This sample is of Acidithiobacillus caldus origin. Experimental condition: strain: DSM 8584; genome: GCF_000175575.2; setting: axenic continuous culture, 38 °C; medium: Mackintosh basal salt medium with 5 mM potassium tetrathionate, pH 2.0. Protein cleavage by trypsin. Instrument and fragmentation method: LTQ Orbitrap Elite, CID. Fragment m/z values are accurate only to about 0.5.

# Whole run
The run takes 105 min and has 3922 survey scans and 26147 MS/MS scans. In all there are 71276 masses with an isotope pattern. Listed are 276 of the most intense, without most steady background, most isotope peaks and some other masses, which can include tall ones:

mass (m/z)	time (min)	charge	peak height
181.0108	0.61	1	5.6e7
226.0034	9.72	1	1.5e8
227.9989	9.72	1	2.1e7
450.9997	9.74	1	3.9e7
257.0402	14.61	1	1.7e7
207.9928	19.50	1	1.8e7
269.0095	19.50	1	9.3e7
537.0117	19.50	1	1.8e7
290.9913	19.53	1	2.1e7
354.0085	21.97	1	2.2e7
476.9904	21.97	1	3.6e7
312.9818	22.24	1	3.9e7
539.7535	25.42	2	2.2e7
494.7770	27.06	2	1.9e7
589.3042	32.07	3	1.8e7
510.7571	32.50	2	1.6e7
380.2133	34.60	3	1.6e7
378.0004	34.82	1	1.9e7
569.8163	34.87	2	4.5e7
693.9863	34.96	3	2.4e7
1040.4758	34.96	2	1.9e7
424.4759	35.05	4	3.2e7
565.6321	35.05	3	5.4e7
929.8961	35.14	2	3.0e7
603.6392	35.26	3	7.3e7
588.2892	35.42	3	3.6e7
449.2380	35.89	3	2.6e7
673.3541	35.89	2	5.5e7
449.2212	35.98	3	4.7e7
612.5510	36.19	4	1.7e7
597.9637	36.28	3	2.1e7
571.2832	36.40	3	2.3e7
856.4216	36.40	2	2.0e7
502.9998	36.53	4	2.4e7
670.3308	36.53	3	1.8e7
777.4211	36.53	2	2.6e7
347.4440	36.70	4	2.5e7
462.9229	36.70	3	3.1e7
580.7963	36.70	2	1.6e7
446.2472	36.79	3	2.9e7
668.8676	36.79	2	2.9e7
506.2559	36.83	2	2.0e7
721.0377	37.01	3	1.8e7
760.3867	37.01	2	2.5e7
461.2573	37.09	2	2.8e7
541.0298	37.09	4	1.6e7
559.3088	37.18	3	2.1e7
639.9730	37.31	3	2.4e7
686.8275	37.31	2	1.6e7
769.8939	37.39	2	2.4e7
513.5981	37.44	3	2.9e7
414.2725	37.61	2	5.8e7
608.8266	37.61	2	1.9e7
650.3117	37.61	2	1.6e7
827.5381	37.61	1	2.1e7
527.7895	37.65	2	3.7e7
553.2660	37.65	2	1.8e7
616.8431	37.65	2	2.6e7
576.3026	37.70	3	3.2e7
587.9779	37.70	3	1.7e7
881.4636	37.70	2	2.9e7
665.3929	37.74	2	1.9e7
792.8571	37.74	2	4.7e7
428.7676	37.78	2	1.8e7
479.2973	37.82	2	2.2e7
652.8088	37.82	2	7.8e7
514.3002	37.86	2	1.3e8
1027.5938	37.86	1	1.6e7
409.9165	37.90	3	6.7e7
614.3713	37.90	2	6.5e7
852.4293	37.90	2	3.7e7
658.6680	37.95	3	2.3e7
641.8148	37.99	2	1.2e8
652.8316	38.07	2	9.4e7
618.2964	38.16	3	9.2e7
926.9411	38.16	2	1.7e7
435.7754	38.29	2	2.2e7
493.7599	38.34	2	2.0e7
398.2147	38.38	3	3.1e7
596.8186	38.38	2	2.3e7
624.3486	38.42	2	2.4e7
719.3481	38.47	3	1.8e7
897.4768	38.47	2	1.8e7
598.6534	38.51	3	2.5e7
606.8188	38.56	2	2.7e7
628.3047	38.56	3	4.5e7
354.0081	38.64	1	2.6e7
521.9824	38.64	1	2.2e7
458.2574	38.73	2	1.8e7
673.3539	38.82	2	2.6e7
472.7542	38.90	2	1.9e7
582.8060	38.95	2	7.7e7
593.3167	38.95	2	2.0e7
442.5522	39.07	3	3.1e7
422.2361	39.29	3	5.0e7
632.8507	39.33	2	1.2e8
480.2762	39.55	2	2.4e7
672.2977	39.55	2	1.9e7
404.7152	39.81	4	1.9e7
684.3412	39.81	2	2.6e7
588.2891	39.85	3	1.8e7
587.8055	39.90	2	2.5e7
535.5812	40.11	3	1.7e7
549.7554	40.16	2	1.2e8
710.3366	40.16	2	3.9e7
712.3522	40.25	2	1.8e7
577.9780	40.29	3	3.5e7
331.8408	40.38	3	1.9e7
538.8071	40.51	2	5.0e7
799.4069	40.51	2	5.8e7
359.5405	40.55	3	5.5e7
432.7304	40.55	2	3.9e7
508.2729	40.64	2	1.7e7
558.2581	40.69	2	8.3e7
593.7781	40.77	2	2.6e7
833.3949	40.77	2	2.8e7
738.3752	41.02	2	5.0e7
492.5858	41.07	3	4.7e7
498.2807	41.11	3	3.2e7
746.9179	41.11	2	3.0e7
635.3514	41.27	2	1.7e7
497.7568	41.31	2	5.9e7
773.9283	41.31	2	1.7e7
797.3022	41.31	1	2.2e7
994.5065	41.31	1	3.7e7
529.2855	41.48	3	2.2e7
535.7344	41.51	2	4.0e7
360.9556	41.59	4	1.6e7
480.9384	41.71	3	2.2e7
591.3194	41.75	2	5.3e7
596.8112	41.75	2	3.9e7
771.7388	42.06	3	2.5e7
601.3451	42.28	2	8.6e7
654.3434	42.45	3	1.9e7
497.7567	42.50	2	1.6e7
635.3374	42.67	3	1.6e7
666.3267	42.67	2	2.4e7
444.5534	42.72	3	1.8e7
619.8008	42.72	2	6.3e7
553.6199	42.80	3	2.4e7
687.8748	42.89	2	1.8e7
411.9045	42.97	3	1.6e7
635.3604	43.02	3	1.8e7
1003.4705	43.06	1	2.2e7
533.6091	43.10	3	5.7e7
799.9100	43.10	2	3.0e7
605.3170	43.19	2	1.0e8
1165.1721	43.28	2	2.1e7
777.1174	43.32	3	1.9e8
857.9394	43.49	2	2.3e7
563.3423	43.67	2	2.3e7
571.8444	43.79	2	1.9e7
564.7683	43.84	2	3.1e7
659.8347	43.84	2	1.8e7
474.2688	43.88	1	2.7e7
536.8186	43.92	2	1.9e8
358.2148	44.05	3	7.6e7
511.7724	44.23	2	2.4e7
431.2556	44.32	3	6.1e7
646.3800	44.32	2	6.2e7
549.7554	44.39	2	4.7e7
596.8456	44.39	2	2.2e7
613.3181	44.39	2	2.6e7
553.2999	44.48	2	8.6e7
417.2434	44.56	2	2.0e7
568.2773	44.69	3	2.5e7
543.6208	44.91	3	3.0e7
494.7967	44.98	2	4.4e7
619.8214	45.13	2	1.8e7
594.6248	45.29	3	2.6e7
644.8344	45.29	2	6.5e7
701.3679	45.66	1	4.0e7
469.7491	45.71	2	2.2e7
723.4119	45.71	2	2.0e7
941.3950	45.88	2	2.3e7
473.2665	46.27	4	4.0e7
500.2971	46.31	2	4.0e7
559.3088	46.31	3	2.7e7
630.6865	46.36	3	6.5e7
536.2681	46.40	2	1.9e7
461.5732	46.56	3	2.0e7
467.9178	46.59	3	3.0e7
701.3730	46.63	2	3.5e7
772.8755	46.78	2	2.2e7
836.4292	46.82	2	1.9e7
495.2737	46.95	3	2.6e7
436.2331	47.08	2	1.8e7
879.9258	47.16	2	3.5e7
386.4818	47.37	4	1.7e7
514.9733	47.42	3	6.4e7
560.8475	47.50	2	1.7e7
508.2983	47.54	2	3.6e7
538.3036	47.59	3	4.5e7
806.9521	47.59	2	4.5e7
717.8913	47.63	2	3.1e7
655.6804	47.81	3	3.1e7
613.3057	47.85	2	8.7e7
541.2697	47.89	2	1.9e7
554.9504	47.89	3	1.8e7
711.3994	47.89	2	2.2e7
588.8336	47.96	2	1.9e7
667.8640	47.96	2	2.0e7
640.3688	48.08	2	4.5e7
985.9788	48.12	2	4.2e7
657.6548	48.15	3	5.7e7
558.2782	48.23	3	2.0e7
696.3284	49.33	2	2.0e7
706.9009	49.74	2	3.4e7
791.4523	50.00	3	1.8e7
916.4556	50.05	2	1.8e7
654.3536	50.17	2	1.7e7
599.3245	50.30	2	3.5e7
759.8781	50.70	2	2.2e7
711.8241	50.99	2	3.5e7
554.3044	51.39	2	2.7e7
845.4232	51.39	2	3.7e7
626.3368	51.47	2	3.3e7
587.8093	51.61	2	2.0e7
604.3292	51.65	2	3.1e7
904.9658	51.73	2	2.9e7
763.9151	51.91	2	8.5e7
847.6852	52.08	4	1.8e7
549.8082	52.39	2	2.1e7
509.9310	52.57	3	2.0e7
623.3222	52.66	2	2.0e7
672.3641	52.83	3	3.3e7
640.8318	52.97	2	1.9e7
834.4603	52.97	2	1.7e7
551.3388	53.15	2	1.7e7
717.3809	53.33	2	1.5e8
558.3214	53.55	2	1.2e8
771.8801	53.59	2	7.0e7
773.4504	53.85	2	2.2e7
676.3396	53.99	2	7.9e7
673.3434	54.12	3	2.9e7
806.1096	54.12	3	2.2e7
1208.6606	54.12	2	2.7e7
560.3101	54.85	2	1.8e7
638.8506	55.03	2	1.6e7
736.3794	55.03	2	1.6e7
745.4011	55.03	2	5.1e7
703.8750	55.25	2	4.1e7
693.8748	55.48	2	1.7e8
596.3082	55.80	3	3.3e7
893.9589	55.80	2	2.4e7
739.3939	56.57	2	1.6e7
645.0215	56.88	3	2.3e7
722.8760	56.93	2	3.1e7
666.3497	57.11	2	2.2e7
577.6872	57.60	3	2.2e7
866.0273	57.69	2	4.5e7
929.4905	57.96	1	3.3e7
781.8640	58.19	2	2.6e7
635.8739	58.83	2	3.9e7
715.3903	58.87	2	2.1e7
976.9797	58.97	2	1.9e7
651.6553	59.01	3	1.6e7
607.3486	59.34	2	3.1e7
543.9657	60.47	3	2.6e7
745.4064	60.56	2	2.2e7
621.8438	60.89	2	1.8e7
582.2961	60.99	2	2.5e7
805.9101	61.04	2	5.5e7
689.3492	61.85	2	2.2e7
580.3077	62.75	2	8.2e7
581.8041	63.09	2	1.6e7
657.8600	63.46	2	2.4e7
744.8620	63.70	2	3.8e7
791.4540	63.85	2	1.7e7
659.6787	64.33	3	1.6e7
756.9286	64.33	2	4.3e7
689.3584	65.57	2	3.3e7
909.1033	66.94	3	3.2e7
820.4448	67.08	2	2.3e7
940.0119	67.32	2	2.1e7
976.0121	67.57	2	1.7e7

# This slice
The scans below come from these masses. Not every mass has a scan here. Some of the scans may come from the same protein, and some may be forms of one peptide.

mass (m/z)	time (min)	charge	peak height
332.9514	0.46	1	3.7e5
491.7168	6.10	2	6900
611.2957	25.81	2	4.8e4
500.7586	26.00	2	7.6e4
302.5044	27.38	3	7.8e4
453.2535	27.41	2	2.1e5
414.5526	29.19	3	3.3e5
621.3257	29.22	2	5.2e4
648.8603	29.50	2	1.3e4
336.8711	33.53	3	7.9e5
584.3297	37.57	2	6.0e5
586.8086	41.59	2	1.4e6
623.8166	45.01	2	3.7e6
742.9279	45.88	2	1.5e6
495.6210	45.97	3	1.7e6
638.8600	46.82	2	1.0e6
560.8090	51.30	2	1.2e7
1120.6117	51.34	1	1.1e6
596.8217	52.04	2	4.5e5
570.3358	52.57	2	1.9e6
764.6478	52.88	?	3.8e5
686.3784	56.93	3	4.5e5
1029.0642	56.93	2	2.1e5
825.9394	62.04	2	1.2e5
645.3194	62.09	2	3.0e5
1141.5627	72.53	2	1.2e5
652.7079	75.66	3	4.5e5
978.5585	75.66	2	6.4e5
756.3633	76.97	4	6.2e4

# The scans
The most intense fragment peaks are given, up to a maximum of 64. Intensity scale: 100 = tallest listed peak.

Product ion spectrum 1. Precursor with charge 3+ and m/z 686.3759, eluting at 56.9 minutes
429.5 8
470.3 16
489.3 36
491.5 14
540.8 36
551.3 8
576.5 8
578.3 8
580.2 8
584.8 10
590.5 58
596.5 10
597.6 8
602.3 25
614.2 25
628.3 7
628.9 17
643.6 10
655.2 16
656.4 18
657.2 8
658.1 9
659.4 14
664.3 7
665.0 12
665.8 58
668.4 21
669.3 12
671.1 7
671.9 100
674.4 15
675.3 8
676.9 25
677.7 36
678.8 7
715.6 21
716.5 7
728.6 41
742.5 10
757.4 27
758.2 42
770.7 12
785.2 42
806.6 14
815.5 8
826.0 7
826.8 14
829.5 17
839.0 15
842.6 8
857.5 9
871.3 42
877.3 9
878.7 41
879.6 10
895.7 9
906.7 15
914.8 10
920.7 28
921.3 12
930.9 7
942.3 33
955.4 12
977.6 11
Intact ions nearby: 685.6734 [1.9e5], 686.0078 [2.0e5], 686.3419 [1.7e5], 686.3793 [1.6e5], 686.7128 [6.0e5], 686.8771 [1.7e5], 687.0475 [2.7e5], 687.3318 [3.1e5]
Candidate peptides:
1. VLGRPDTGGQVVYILDQAR (99%)
Ion assignments:
489.3 y4
602.3 y5
715.6 y6
878.7 y7
977.6 y8
491.5 b10(2+)
540.8 b11(2+)
590.5 b12(2+)
671.9 b13(2+)
728.6 b14(2+)
785.2 b15(2+)
842.6 b16(2+)
906.7 b17(2+)
942.3 b18(2+)
716.5 y6+i
879.6 y7+i

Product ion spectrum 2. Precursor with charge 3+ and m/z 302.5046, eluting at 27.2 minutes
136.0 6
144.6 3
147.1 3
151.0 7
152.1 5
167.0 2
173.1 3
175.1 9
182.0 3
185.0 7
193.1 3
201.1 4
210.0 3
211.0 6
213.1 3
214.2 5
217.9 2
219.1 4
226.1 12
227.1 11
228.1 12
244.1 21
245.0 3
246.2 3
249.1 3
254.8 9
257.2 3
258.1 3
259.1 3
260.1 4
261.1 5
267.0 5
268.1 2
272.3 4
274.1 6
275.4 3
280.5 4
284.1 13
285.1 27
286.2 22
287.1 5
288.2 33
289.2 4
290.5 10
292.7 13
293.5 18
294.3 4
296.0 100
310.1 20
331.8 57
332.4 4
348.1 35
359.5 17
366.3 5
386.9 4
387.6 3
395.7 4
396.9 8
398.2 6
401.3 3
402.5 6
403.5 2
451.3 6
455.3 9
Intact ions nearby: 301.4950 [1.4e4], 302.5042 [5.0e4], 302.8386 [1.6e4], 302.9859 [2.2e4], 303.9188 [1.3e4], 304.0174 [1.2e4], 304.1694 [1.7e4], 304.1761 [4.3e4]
Candidate peptides:
1. SRPGGYLR (99%)
Ion assignments:
175.1 y1
288.2 y2
451.3 y3
254.8 y4(2+)
331.8 y6(2+)
244.1 b2
398.2 b4
455.3 b5
228.1 b5(2+)
310.1 b6(2+)
226.1 b2-H2O or y3(2+)

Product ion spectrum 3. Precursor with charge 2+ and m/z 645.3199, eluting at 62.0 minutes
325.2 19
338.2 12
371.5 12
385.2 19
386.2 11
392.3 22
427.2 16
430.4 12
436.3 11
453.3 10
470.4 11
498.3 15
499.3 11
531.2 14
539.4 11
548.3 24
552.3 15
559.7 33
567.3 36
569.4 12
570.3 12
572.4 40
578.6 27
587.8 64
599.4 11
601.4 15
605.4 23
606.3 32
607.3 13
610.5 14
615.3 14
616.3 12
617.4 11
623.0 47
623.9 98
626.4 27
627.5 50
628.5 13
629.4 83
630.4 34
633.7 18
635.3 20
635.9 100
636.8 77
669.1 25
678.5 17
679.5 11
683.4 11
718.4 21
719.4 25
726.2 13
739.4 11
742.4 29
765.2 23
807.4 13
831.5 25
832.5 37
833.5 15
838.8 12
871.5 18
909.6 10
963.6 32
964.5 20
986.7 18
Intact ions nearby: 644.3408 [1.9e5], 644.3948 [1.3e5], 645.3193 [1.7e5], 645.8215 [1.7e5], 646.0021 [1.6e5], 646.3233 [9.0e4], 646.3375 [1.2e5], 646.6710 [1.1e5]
Candidate peptides:
1. [Carbamyl]-LFDELGPHYR (85%)
Ion assignments:
338.2 y2
572.4 y4
629.4 y5
742.4 y6
871.5 y7
436.3 y7(2+)
567.3 y9(2+)
548.3 b4
718.4 b6
630.4 y5+i

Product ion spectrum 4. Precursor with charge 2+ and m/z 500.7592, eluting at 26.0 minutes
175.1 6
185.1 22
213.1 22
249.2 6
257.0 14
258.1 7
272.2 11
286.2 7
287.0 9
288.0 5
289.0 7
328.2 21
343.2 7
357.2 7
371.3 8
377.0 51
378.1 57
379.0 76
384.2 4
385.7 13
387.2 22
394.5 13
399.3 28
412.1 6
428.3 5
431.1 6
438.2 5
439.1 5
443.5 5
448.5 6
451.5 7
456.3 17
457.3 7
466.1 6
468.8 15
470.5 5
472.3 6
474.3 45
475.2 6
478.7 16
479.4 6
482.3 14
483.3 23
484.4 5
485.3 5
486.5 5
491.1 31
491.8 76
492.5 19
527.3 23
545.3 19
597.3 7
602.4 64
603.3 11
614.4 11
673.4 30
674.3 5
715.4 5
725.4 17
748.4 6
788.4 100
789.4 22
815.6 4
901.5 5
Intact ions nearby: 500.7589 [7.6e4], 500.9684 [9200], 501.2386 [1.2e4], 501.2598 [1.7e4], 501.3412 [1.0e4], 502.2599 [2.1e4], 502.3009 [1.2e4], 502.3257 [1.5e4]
Candidate peptides:
1. VLDAGASPDR (99%)
Ion assignments:
175.1 y1
387.2 y3
474.3 y4
545.3 y5
602.4 y6
673.4 y7
788.4 y8
901.5 y9
213.1 b2
328.2 b3
399.3 b4
456.3 b5
527.3 b6
614.4 b7
272.2 y2-H2O
385.7 y8-H2O(2+)
185.1 a2
371.3 a4
428.3 a5
491.8 prec-H2O(2+)
475.2 y4+i
603.3 y6+i
674.3 y7+i
789.4 y8+i

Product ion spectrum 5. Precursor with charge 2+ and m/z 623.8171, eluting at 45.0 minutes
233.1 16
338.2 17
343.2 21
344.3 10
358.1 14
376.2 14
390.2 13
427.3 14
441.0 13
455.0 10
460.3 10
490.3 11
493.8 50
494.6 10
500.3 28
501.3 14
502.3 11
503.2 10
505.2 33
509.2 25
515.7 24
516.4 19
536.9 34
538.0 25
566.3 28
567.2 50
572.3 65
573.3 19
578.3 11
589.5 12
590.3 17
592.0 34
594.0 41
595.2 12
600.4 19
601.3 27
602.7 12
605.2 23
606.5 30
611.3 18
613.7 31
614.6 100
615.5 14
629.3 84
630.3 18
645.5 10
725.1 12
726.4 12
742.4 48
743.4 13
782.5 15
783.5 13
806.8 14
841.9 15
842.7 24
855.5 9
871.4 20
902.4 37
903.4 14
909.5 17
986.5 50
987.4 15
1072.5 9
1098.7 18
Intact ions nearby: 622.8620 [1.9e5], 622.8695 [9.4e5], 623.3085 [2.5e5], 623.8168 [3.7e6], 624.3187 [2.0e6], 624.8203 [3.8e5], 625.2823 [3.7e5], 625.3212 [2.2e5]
Relative to scan 3, the neutral mass is about 43.01 Da lighter. Recurring here: that scan's y2, y4, y5, y6, y7 and y9(2+). Moved by the same mass: scan 3's b4 to 505.2.
Candidate peptides:
1. LFDELGPHYR (99%)
Ion assignments:
338.2 y2
572.3 y4
629.3 y5
742.4 y6
871.4 y7
986.5 y8
493.8 y8(2+)
567.2 y9(2+)
376.2 b3
505.2 b4
909.5 b8
1072.5 b9
536.9 b9(2+)
358.1 b3-H2O
600.4 b5-H2O
233.1 a2
590.3 a5
614.6 prec-H2O(2+)
573.3 y4+i
630.3 y5+i
743.4 y6+i
987.4 y8+i

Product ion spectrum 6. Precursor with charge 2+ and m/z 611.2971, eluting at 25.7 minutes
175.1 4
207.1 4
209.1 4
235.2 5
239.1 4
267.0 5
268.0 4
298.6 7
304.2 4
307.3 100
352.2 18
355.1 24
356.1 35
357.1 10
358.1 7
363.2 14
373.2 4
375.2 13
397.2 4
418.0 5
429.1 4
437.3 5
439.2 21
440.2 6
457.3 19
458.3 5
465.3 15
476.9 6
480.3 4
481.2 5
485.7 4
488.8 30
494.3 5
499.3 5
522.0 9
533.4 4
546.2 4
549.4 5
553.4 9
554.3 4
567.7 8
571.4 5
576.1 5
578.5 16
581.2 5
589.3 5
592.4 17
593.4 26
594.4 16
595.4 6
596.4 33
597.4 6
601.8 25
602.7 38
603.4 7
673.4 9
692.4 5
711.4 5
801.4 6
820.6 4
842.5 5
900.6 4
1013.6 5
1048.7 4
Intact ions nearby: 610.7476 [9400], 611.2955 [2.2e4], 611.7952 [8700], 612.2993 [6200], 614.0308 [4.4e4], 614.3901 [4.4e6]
Candidate peptides: none found

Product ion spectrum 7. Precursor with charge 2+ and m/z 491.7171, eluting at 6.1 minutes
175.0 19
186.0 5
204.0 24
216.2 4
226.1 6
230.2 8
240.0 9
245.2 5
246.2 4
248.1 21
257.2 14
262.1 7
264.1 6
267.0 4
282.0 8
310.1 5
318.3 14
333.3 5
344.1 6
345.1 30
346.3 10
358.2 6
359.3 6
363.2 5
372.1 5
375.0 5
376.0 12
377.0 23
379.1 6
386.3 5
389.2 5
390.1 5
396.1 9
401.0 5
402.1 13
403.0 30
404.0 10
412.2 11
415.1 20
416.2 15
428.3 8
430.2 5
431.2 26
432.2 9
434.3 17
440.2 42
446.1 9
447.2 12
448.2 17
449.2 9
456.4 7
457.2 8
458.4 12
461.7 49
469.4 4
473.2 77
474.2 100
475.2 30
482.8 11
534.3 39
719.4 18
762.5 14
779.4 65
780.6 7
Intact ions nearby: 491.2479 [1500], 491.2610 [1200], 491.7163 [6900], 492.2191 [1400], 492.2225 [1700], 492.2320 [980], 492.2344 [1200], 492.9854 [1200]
Candidate peptides: none found

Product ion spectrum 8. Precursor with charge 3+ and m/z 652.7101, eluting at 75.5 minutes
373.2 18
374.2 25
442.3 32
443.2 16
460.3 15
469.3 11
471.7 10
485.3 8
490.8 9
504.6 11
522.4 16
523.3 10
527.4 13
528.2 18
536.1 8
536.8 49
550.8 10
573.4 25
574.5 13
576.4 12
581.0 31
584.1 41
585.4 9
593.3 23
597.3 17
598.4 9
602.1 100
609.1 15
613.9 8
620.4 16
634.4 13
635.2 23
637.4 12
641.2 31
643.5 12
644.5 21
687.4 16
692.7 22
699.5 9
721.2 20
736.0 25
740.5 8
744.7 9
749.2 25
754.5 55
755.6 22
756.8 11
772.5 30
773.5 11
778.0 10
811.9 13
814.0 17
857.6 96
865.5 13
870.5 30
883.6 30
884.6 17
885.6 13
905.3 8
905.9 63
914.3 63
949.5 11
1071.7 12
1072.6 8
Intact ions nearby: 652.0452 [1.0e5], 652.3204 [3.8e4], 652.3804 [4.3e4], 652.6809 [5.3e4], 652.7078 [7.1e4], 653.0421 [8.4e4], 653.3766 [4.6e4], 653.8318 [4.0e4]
Candidate peptides:
1. LNQIGTLTETLQAIELAK (90%)
Ion assignments:
460.3 y4
573.4 y5
644.5 y6
772.5 y7
609.1 y11(2+)
744.7 y14(2+)
469.3 b4
740.5 b7
1071.7 b10
536.1 b10(2+)
692.7 b13(2+)
749.2 b14(2+)
905.9 b17(2+)
584.1 b11-H2O(2+)
574.5 y5+i
773.5 y7+i
1072.6 b10+i

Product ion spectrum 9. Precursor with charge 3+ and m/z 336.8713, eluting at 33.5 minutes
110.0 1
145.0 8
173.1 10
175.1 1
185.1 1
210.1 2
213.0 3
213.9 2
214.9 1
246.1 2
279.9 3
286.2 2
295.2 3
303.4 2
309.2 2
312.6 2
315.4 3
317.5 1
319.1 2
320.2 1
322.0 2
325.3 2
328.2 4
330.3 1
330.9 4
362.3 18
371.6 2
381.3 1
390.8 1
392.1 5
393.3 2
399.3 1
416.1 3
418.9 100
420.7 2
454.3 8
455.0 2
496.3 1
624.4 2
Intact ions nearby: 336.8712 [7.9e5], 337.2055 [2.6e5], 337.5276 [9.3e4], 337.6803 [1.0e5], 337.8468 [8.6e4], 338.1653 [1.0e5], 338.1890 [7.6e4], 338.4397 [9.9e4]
Candidate peptides:
1. TAIVQIHAR (99%)
Ion assignments:
362.3 y6(2+)
418.9 y7(2+)
454.3 y8(2+)
303.4 y8(3+)
173.1 b2
286.2 b3
145.0 a2
330.9 prec-H2O(3+)

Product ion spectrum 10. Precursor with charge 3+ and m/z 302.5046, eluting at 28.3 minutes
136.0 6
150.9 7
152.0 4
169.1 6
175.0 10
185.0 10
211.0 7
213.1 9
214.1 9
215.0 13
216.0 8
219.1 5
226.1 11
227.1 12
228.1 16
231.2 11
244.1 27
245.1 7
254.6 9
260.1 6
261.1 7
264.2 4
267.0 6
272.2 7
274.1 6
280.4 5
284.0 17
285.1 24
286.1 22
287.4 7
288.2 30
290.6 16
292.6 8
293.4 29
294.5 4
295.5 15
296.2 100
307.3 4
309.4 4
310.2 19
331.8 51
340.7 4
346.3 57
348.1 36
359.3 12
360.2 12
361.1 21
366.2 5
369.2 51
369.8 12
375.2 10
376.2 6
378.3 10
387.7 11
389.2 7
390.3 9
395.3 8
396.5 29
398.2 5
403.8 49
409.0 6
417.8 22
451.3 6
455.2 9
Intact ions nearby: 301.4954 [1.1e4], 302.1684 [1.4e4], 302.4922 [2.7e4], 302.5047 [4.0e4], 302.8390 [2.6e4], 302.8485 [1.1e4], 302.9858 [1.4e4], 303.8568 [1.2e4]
Same precursor as scan 2. The peaks in common include scan 2's b4, b5, b5(2+), y1, y2, y3, y4(2+) and y6(2+).
Candidate peptides:
1. SRPGGYLR (99%)
Ion assignments:
175.0 y1
288.2 y2
451.3 y3
254.6 y4(2+)
331.8 y6(2+)
244.1 b2
398.2 b4
455.2 b5
228.1 b5(2+)
226.1 b2-H2O or y3(2+)
136.0 imm(Y)

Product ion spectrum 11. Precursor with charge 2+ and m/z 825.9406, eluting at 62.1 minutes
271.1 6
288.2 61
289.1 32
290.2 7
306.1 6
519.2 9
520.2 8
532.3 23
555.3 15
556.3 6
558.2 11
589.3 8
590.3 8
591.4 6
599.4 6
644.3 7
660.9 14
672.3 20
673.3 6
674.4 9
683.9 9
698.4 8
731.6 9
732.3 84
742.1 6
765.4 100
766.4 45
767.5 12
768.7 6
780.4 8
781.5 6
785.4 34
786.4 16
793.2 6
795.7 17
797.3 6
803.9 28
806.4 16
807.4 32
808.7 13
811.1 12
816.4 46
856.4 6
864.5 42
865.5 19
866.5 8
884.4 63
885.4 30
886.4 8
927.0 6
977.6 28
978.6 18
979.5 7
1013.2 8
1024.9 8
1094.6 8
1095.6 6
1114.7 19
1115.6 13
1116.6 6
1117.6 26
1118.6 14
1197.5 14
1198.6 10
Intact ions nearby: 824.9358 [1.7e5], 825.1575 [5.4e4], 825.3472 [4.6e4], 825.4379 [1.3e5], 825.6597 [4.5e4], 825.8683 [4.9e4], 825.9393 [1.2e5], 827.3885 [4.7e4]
Candidate peptides:
1. ADGGAYHLVPLPWPR isolated at M+2 (90%)
Ion assignments:
555.3 y4
765.4 y6
864.5 y7
977.6 y8
1114.7 y9
732.3 y13(2+)
672.3 b7
785.4 b8
884.4 b9
1094.6 b11
780.4 y14-H2O(2+)
644.3 a7
856.4 a9
816.4 prec-H2O(2+)
556.3 y4+i
673.3 b7+i
766.4 y6+i
786.4 b8+i
865.5 y7+i
885.4 b9+i
978.6 y8+i
1095.6 b11+i
1115.6 y9+i

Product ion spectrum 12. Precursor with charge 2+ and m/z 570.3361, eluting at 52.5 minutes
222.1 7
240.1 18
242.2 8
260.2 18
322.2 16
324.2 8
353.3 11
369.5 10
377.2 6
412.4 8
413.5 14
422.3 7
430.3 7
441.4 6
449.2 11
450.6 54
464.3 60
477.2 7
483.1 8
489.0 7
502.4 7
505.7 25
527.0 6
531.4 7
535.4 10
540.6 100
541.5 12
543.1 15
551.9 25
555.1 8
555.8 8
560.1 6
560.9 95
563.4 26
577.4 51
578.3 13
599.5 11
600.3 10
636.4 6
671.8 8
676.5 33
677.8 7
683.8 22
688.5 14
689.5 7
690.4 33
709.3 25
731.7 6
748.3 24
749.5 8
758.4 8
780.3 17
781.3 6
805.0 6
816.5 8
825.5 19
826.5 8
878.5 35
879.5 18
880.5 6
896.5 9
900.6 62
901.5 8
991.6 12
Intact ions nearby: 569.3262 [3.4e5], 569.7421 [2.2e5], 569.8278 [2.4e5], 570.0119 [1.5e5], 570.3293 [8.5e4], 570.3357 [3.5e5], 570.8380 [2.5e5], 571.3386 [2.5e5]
Candidate peptides:
1. [Gln->pyro-Glu]-QKPLLLSMAR (99%)
Ion assignments:
377.2 y3
464.3 y4
577.4 y5
690.4 y6
900.6 y8
240.1 b2
563.4 b5
676.5 b6
222.1 b2-H2O
422.3 a4
535.4 a5
560.9 prec-H2O(2+)
578.3 y5+i
901.5 y8+i

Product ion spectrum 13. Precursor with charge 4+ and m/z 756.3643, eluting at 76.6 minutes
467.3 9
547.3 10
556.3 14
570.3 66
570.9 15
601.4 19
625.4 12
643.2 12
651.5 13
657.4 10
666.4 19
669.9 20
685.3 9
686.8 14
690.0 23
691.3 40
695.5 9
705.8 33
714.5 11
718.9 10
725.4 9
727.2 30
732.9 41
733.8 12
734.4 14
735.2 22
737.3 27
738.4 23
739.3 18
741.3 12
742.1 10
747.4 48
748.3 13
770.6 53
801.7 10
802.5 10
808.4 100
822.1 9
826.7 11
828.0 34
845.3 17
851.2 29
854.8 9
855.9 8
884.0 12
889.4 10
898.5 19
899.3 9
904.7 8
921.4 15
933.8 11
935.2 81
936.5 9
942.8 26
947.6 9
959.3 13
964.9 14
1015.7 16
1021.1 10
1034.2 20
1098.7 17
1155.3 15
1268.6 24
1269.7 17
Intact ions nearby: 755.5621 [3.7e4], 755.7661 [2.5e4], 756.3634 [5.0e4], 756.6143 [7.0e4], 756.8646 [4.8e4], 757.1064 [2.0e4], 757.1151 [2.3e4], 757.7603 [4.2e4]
Candidate peptides:
1. FGGPLEIIEDGVSGFHIDPNDHEATAER (99%)
Ion assignments:
547.3 y5
826.7 y14(2+)
854.8 y15(2+)
898.5 y16(2+)
1034.2 y19(2+)
1098.7 y20(2+)
732.9 y20(3+)
1155.3 y21(2+)
770.6 y21(3+)
808.4 y22(3+)
601.4 b6
714.5 b7
942.8 b18(2+)
570.3 y15(3+) or y10(2+)

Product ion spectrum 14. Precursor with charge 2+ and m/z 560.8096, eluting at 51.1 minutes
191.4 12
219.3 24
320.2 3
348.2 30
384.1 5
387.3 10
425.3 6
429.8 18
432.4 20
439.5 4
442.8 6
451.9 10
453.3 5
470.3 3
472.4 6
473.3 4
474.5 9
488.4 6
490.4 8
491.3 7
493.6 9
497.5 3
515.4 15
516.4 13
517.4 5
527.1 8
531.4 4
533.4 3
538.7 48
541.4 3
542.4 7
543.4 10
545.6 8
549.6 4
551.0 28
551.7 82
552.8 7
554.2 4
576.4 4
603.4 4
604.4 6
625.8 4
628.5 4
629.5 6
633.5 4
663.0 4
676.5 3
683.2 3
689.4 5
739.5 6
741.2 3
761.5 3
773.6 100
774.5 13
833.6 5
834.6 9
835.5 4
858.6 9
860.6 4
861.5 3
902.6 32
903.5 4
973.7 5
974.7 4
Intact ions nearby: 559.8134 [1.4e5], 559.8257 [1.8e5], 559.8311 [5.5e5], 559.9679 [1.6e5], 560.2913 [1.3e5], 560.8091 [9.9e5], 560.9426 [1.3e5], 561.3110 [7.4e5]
Candidate peptides:
1. FAEPMITLAK (99%)
Ion assignments:
432.4 y4
545.6 y5
676.5 y6
773.6 y7
387.3 y7(2+)
902.6 y8
451.9 y8(2+)
973.7 y9
219.3 b2
348.2 b3
576.4 b5
689.4 b6
320.2 a3
551.7 prec-H2O(2+)
774.5 y7+i

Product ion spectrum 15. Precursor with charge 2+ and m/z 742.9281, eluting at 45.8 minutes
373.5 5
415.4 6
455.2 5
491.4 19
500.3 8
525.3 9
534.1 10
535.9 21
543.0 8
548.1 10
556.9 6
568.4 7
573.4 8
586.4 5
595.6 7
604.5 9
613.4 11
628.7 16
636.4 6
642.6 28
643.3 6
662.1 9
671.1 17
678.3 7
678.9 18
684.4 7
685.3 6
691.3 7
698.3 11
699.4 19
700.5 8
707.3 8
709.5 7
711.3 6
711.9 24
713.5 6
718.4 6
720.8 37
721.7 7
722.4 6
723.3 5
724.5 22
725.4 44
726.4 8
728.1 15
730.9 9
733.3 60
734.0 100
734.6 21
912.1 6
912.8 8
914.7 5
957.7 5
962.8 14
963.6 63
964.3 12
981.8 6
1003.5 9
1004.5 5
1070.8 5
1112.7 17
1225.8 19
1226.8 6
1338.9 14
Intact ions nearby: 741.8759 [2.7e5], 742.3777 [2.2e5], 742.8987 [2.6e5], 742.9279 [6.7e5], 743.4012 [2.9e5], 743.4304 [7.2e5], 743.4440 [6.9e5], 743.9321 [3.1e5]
Candidate peptides:
1. EGIDRGVANSILIK (99%)
Ion assignments:
373.5 y3
573.4 y5
914.7 y9
1070.8 y10
535.9 y10(2+)
415.4 b4
1112.7 b11
1225.8 b12
613.4 b12(2+)
1338.9 b13
709.5 b7-H2O
981.8 b10-H2O
699.4 a7
734.0 prec-H2O(2+)
1226.8 b12+i

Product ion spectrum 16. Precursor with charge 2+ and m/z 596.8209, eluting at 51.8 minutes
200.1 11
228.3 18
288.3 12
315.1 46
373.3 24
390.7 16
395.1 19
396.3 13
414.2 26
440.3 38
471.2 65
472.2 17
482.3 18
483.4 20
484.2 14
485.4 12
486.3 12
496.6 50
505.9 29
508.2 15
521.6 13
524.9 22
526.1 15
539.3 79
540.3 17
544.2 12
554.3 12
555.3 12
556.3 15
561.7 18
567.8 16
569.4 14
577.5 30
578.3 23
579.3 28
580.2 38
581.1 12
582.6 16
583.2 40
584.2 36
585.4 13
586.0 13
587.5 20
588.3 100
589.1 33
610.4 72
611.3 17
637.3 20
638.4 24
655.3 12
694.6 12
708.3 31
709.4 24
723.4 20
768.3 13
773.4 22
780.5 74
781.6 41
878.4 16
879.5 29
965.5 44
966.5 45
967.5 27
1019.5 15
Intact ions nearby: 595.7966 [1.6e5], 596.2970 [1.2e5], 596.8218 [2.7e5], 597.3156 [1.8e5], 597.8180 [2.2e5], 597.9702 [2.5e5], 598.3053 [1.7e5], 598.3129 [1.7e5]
Candidate peptides:
1. NLSGLAELYGR (99%)
Ion assignments:
395.1 y3
508.2 y4
637.3 y5
708.3 y6
878.4 y8
965.5 y9
483.4 y9(2+)
228.3 b2
315.1 b3
556.3 b6
780.5 b8-H2O
200.1 a2
781.6 b8-H2O+i

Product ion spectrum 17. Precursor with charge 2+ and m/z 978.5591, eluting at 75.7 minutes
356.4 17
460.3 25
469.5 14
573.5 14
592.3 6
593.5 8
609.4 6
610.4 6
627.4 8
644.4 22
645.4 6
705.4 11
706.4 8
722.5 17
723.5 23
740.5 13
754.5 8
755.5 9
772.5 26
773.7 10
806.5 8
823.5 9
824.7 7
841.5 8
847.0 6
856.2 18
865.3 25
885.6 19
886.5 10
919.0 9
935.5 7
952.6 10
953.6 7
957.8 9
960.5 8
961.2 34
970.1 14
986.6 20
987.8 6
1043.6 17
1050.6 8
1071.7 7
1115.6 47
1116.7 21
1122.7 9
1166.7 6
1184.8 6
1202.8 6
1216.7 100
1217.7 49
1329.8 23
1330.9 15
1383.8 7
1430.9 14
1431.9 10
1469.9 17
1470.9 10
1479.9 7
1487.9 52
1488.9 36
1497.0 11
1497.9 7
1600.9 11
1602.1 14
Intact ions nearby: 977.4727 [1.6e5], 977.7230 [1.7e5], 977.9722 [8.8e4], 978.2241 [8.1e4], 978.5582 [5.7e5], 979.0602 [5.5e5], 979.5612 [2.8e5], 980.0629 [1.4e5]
Same neutral mass as scan 8, at another charge and at about the same time. Shared peaks include scan 8's b4, b7, b10, y4, y5, y6 and y7.
Candidate peptides:
1. LNQIGTLTETLQAIELAK (99%)
Ion assignments:
460.3 y4
573.5 y5
644.4 y6
772.5 y7
885.6 y8
986.6 y9
1115.6 y10
1216.7 y11
1329.8 y12
1430.9 y13
1487.9 y14
1600.9 y15
865.3 y16(2+)
356.4 b3
469.5 b4
627.4 b6
740.5 b7
841.5 b8
1071.7 b10
1184.8 b11
1383.8 b13
1497.0 b14
754.5 y7-H2O
755.5 y7-NH3
1469.9 y14-H2O
856.2 y16-H2O(2+)
609.4 b6-H2O
610.4 b6-NH3
722.5 b7-H2O
723.5 b7-NH3
823.5 b8-H2O
952.6 b9-H2O
1166.7 b11-H2O
1479.9 b14-NH3
1043.6 a10
645.4 y6+i
886.5 y8+i
1116.7 y10+i
1217.7 y11+i
1330.9 y12+i
1431.9 y13+i
1488.9 y14+i
1497.9 b14+i
1602.1 y15+i

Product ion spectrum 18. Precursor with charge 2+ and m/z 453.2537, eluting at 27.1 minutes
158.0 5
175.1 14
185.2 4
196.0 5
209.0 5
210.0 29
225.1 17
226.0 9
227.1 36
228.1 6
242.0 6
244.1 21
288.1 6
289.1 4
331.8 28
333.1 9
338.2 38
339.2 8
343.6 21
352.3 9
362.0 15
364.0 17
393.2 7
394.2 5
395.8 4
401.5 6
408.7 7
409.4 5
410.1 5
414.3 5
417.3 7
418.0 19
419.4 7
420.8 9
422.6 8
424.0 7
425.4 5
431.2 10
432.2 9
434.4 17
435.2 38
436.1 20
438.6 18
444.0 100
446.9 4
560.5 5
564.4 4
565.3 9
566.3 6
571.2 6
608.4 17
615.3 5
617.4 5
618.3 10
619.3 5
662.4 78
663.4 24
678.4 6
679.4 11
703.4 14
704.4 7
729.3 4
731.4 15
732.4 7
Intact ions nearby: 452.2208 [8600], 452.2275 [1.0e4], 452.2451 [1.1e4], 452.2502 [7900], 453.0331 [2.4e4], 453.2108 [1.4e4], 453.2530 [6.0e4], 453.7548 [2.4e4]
The same neutral mass as scan 2, at another charge and at about the same time. Recurring here: that scan's b2, y1, y2 and y6(2+).
Candidate peptides:
1. SRPGGYLR (98%)
Ion assignments:
175.1 y1
288.1 y2
565.3 y5
662.4 y6
331.8 y6(2+)
244.1 b2
618.3 b6
731.4 b7
227.1 b2-NH3
703.4 a7
444.0 prec-H2O(2+)
619.3 b6+i
663.4 y6+i
732.4 b7+i

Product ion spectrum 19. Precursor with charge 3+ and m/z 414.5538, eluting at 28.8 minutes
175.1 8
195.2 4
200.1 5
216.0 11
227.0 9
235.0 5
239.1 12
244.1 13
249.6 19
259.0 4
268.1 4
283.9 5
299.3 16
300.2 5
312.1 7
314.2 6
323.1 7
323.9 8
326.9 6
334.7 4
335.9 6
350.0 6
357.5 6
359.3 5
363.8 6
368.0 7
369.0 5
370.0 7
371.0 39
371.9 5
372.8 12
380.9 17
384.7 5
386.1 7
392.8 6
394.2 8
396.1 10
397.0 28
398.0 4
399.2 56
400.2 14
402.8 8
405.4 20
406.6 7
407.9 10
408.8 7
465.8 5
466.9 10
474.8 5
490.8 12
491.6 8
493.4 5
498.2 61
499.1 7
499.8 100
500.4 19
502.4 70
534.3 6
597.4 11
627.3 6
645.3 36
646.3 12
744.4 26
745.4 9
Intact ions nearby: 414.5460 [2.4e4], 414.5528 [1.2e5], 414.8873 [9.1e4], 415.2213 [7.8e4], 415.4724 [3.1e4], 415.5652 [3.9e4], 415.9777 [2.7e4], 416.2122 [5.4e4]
Candidate peptides:
1. THAYTAVVSHR (99%)
Ion assignments:
175.1 y1
312.1 y2
399.2 y3
498.2 y4
249.6 y4(2+)
597.4 y5
299.3 y5(2+)
334.7 y6(2+)
466.9 y8(2+)
502.4 y9(2+)
380.9 y10(3+)
239.1 b2
645.3 b6
744.4 b7
372.8 b7(2+)
465.8 b9(2+)
534.3 b10(2+)
627.3 b6-H2O
400.2 y3+i
499.1 y4+i
646.3 b6+i
745.4 b7+i

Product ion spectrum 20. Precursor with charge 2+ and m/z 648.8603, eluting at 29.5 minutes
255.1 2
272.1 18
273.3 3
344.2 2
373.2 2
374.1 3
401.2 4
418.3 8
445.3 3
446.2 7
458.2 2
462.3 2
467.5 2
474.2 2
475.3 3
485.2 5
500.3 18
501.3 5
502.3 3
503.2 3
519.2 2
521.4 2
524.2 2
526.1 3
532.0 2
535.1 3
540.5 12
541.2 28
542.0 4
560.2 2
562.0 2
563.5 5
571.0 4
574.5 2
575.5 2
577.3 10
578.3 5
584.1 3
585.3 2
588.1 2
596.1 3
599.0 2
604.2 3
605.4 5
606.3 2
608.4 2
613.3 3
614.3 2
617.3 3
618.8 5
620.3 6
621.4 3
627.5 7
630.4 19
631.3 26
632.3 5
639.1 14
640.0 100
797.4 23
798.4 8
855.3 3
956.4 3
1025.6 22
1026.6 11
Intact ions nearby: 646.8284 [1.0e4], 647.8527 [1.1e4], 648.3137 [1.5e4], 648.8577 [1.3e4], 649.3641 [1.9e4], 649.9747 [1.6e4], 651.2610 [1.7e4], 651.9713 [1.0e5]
Candidate peptides:
1. LRQQGVDVEPR (90%)
Ion assignments:
272.1 y2
401.2 y3
500.3 y4
797.4 b7
1025.6 b9
255.1 y2-NH3
640.0 prec-H2O(2+)
501.3 y4+i
798.4 b7+i
1026.6 b9+i

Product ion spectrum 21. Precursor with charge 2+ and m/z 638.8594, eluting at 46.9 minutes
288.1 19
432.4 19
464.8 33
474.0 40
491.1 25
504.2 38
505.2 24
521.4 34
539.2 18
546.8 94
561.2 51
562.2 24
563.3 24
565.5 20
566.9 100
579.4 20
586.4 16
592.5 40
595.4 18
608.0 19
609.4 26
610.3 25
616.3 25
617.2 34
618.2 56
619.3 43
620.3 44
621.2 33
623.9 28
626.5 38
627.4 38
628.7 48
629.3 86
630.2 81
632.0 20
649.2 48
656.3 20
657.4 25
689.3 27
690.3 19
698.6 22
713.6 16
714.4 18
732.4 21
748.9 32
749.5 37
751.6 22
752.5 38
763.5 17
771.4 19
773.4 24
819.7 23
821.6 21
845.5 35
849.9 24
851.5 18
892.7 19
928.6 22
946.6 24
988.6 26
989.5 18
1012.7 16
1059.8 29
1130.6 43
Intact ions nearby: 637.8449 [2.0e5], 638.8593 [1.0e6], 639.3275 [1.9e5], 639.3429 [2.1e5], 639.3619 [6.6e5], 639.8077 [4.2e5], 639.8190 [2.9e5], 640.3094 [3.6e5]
Relative to scan 14, the neutral mass is about 156.10 Da heavier. Shared peaks include scan 14's y4 and y7. Shifted by that mass: that scan's b3 to 504.2 (b4 here), b5 to 732.4 (b6 here), b6 to 845.5 (b7 here).
Candidate peptides:
1. RFAEPMITLAK (99%)
Ion assignments:
432.4 y4
773.4 y7
561.2 y10(2+)
504.2 b4
732.4 b6
845.5 b7
946.6 b8
1059.8 b9
1130.6 b10
714.4 b6-H2O
928.6 b8-H2O

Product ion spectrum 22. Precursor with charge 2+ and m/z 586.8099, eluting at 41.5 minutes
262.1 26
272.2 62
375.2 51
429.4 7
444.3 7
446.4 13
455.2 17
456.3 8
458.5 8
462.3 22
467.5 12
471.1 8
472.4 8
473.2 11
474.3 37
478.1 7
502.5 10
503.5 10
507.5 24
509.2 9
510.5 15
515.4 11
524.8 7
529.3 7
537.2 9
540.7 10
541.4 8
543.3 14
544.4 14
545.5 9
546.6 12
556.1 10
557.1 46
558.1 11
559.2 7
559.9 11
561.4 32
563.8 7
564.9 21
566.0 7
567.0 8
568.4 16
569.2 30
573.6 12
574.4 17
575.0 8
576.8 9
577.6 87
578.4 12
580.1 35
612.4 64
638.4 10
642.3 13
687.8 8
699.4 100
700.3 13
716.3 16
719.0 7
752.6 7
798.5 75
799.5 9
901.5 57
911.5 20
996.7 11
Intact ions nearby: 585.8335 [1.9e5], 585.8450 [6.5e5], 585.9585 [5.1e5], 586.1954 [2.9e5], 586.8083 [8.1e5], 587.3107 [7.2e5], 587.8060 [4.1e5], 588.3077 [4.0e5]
Candidate peptides:
1. FNIVSPGADPR (99%)
Ion assignments:
272.2 y2
515.4 y5
612.4 y6
699.4 y7
798.5 y8
911.5 y9
262.1 b2
375.2 b3
474.3 b4
561.4 b5
901.5 b9
543.3 b5-H2O
577.6 prec-H2O(2+)
700.3 y7+i
799.5 y8+i

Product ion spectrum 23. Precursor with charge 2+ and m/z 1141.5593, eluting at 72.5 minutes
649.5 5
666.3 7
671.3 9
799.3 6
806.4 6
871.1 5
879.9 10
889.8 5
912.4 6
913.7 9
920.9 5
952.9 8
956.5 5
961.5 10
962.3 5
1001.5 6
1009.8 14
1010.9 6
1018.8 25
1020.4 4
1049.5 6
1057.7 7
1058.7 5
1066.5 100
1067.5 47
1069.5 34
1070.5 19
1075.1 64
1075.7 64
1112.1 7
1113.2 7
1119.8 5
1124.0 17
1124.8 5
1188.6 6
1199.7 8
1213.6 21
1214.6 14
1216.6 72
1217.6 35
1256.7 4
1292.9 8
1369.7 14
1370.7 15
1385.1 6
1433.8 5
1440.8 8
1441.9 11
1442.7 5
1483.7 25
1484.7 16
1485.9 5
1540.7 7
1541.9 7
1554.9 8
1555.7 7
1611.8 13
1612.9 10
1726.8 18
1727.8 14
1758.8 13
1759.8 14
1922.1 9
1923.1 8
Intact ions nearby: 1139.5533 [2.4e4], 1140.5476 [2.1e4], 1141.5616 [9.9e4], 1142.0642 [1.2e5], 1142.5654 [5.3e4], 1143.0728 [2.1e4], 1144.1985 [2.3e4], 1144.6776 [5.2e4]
Candidate peptides:
1. IEEALGDNARFPGLGAFYNLD (99%)
Ion assignments:
671.3 y5
799.3 y7
912.4 y8
1066.5 y10
1213.6 y11
1369.7 y12
1440.8 y13
1554.9 y14
1726.8 y16
1020.4 y19(2+)
1069.5 b10
1216.6 b11
1370.7 b13
1483.7 b14
1540.7 b15
1611.8 b16
806.4 b16(2+)
1758.8 b17
879.9 b17(2+)
1922.1 b18
961.5 b18(2+)
1075.1 b20(2+)
1049.5 y10-NH3
1199.7 b11-NH3
1188.6 a11
1067.5 y10+i
1070.5 b10+i
1214.6 y11+i
1217.6 b11+i
1484.7 b14+i
1541.9 b15+i
1555.7 y14+i
1612.9 b16+i
1727.8 y16+i
1759.8 b17+i
1923.1 b18+i

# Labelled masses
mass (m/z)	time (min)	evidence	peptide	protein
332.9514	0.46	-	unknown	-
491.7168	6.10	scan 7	unknown	-
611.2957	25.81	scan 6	unknown	-
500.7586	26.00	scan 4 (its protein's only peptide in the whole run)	VLDAGASPDR	Agmatine deiminase (A0A1E7YRU8) (rests on one peptide)
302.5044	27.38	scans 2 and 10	SRPGGYLR	rplQ
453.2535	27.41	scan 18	SRPGGYLR	rplQ
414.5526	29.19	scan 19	THAYTAVVSHR	eno
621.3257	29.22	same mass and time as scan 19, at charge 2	THAYTAVVSHR	eno
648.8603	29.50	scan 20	LRQQGVDVEPR	Sucrose synthase (A0A1E7YJD9)
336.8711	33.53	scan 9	TAIVQIHAR	eno
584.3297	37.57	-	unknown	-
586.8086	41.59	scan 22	FNIVSPGADPR	Sucrose synthase (A0A1E7YJD9)
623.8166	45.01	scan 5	LFDELGPHYR	rplQ
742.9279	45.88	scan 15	EGIDRGVANSILIK	eno
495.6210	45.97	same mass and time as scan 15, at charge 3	EGIDRGVANSILIK	eno
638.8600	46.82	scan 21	RFAEPMITLAK	rplQ
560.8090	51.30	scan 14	FAEPMITLAK	rplQ
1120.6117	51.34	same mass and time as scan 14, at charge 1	FAEPMITLAK	rplQ
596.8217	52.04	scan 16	NLSGLAELYGR	Sucrose synthase (A0A1E7YJD9)
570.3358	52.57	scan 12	[Gln->pyro-Glu]-QKPLLLSMAR	Sucrose synthase (A0A1E7YJD9)
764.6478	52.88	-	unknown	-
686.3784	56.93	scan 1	VLGRPDTGGQVVYILDQAR	Sucrose synthase (A0A1E7YJD9)
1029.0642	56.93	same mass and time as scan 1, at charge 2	VLGRPDTGGQVVYILDQAR	Sucrose synthase (A0A1E7YJD9)
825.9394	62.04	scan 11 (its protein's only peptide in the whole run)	ADGGAYHLVPLPWPR isolated at M+2	Agmatine deiminase (A0A1E7YRU8) (rests on one peptide)
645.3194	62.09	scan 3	[Carbamyl]-LFDELGPHYR	rplQ
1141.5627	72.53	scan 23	IEEALGDNARFPGLGAFYNLD	eno
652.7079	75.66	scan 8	LNQIGTLTETLQAIELAK	eno
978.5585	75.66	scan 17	LNQIGTLTETLQAIELAK	eno
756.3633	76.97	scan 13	FGGPLEIIEDGVSGFHIDPNDHEATAER	Sucrose synthase (A0A1E7YJD9)

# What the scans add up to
- Scans 1, 12, 13, 16, 20 and 22: 6 peptides of Sucrose synthase (BAE27_14315, A0A1E7YJD9). These scans cover residues 281-299, 309-319, 508-518, 558-567, 573-583 and 684-711 of its 793 residues.
- Scans 2, 3, 5, 10, 14, 18 and 21: 4 peptides of Large ribosomal subunit protein bL17 (rplQ, A0A1E7YTW0). These scans cover residues 46-56 and 79-96 of its 128 residues.
- Scans 4 and 11: 2 peptides of Agmatine deiminase (BAE27_12795, A0A1E7YRU8). These scans cover residues 67-76 and 253-267 of its 341 residues.
- Scans 8, 9, 15, 17, 19 and 23: 5 peptides of Enolase (eno, A0A1E7YMS9). These scans cover residues 2-10, 323-365 and 406-426 of its 426 residues.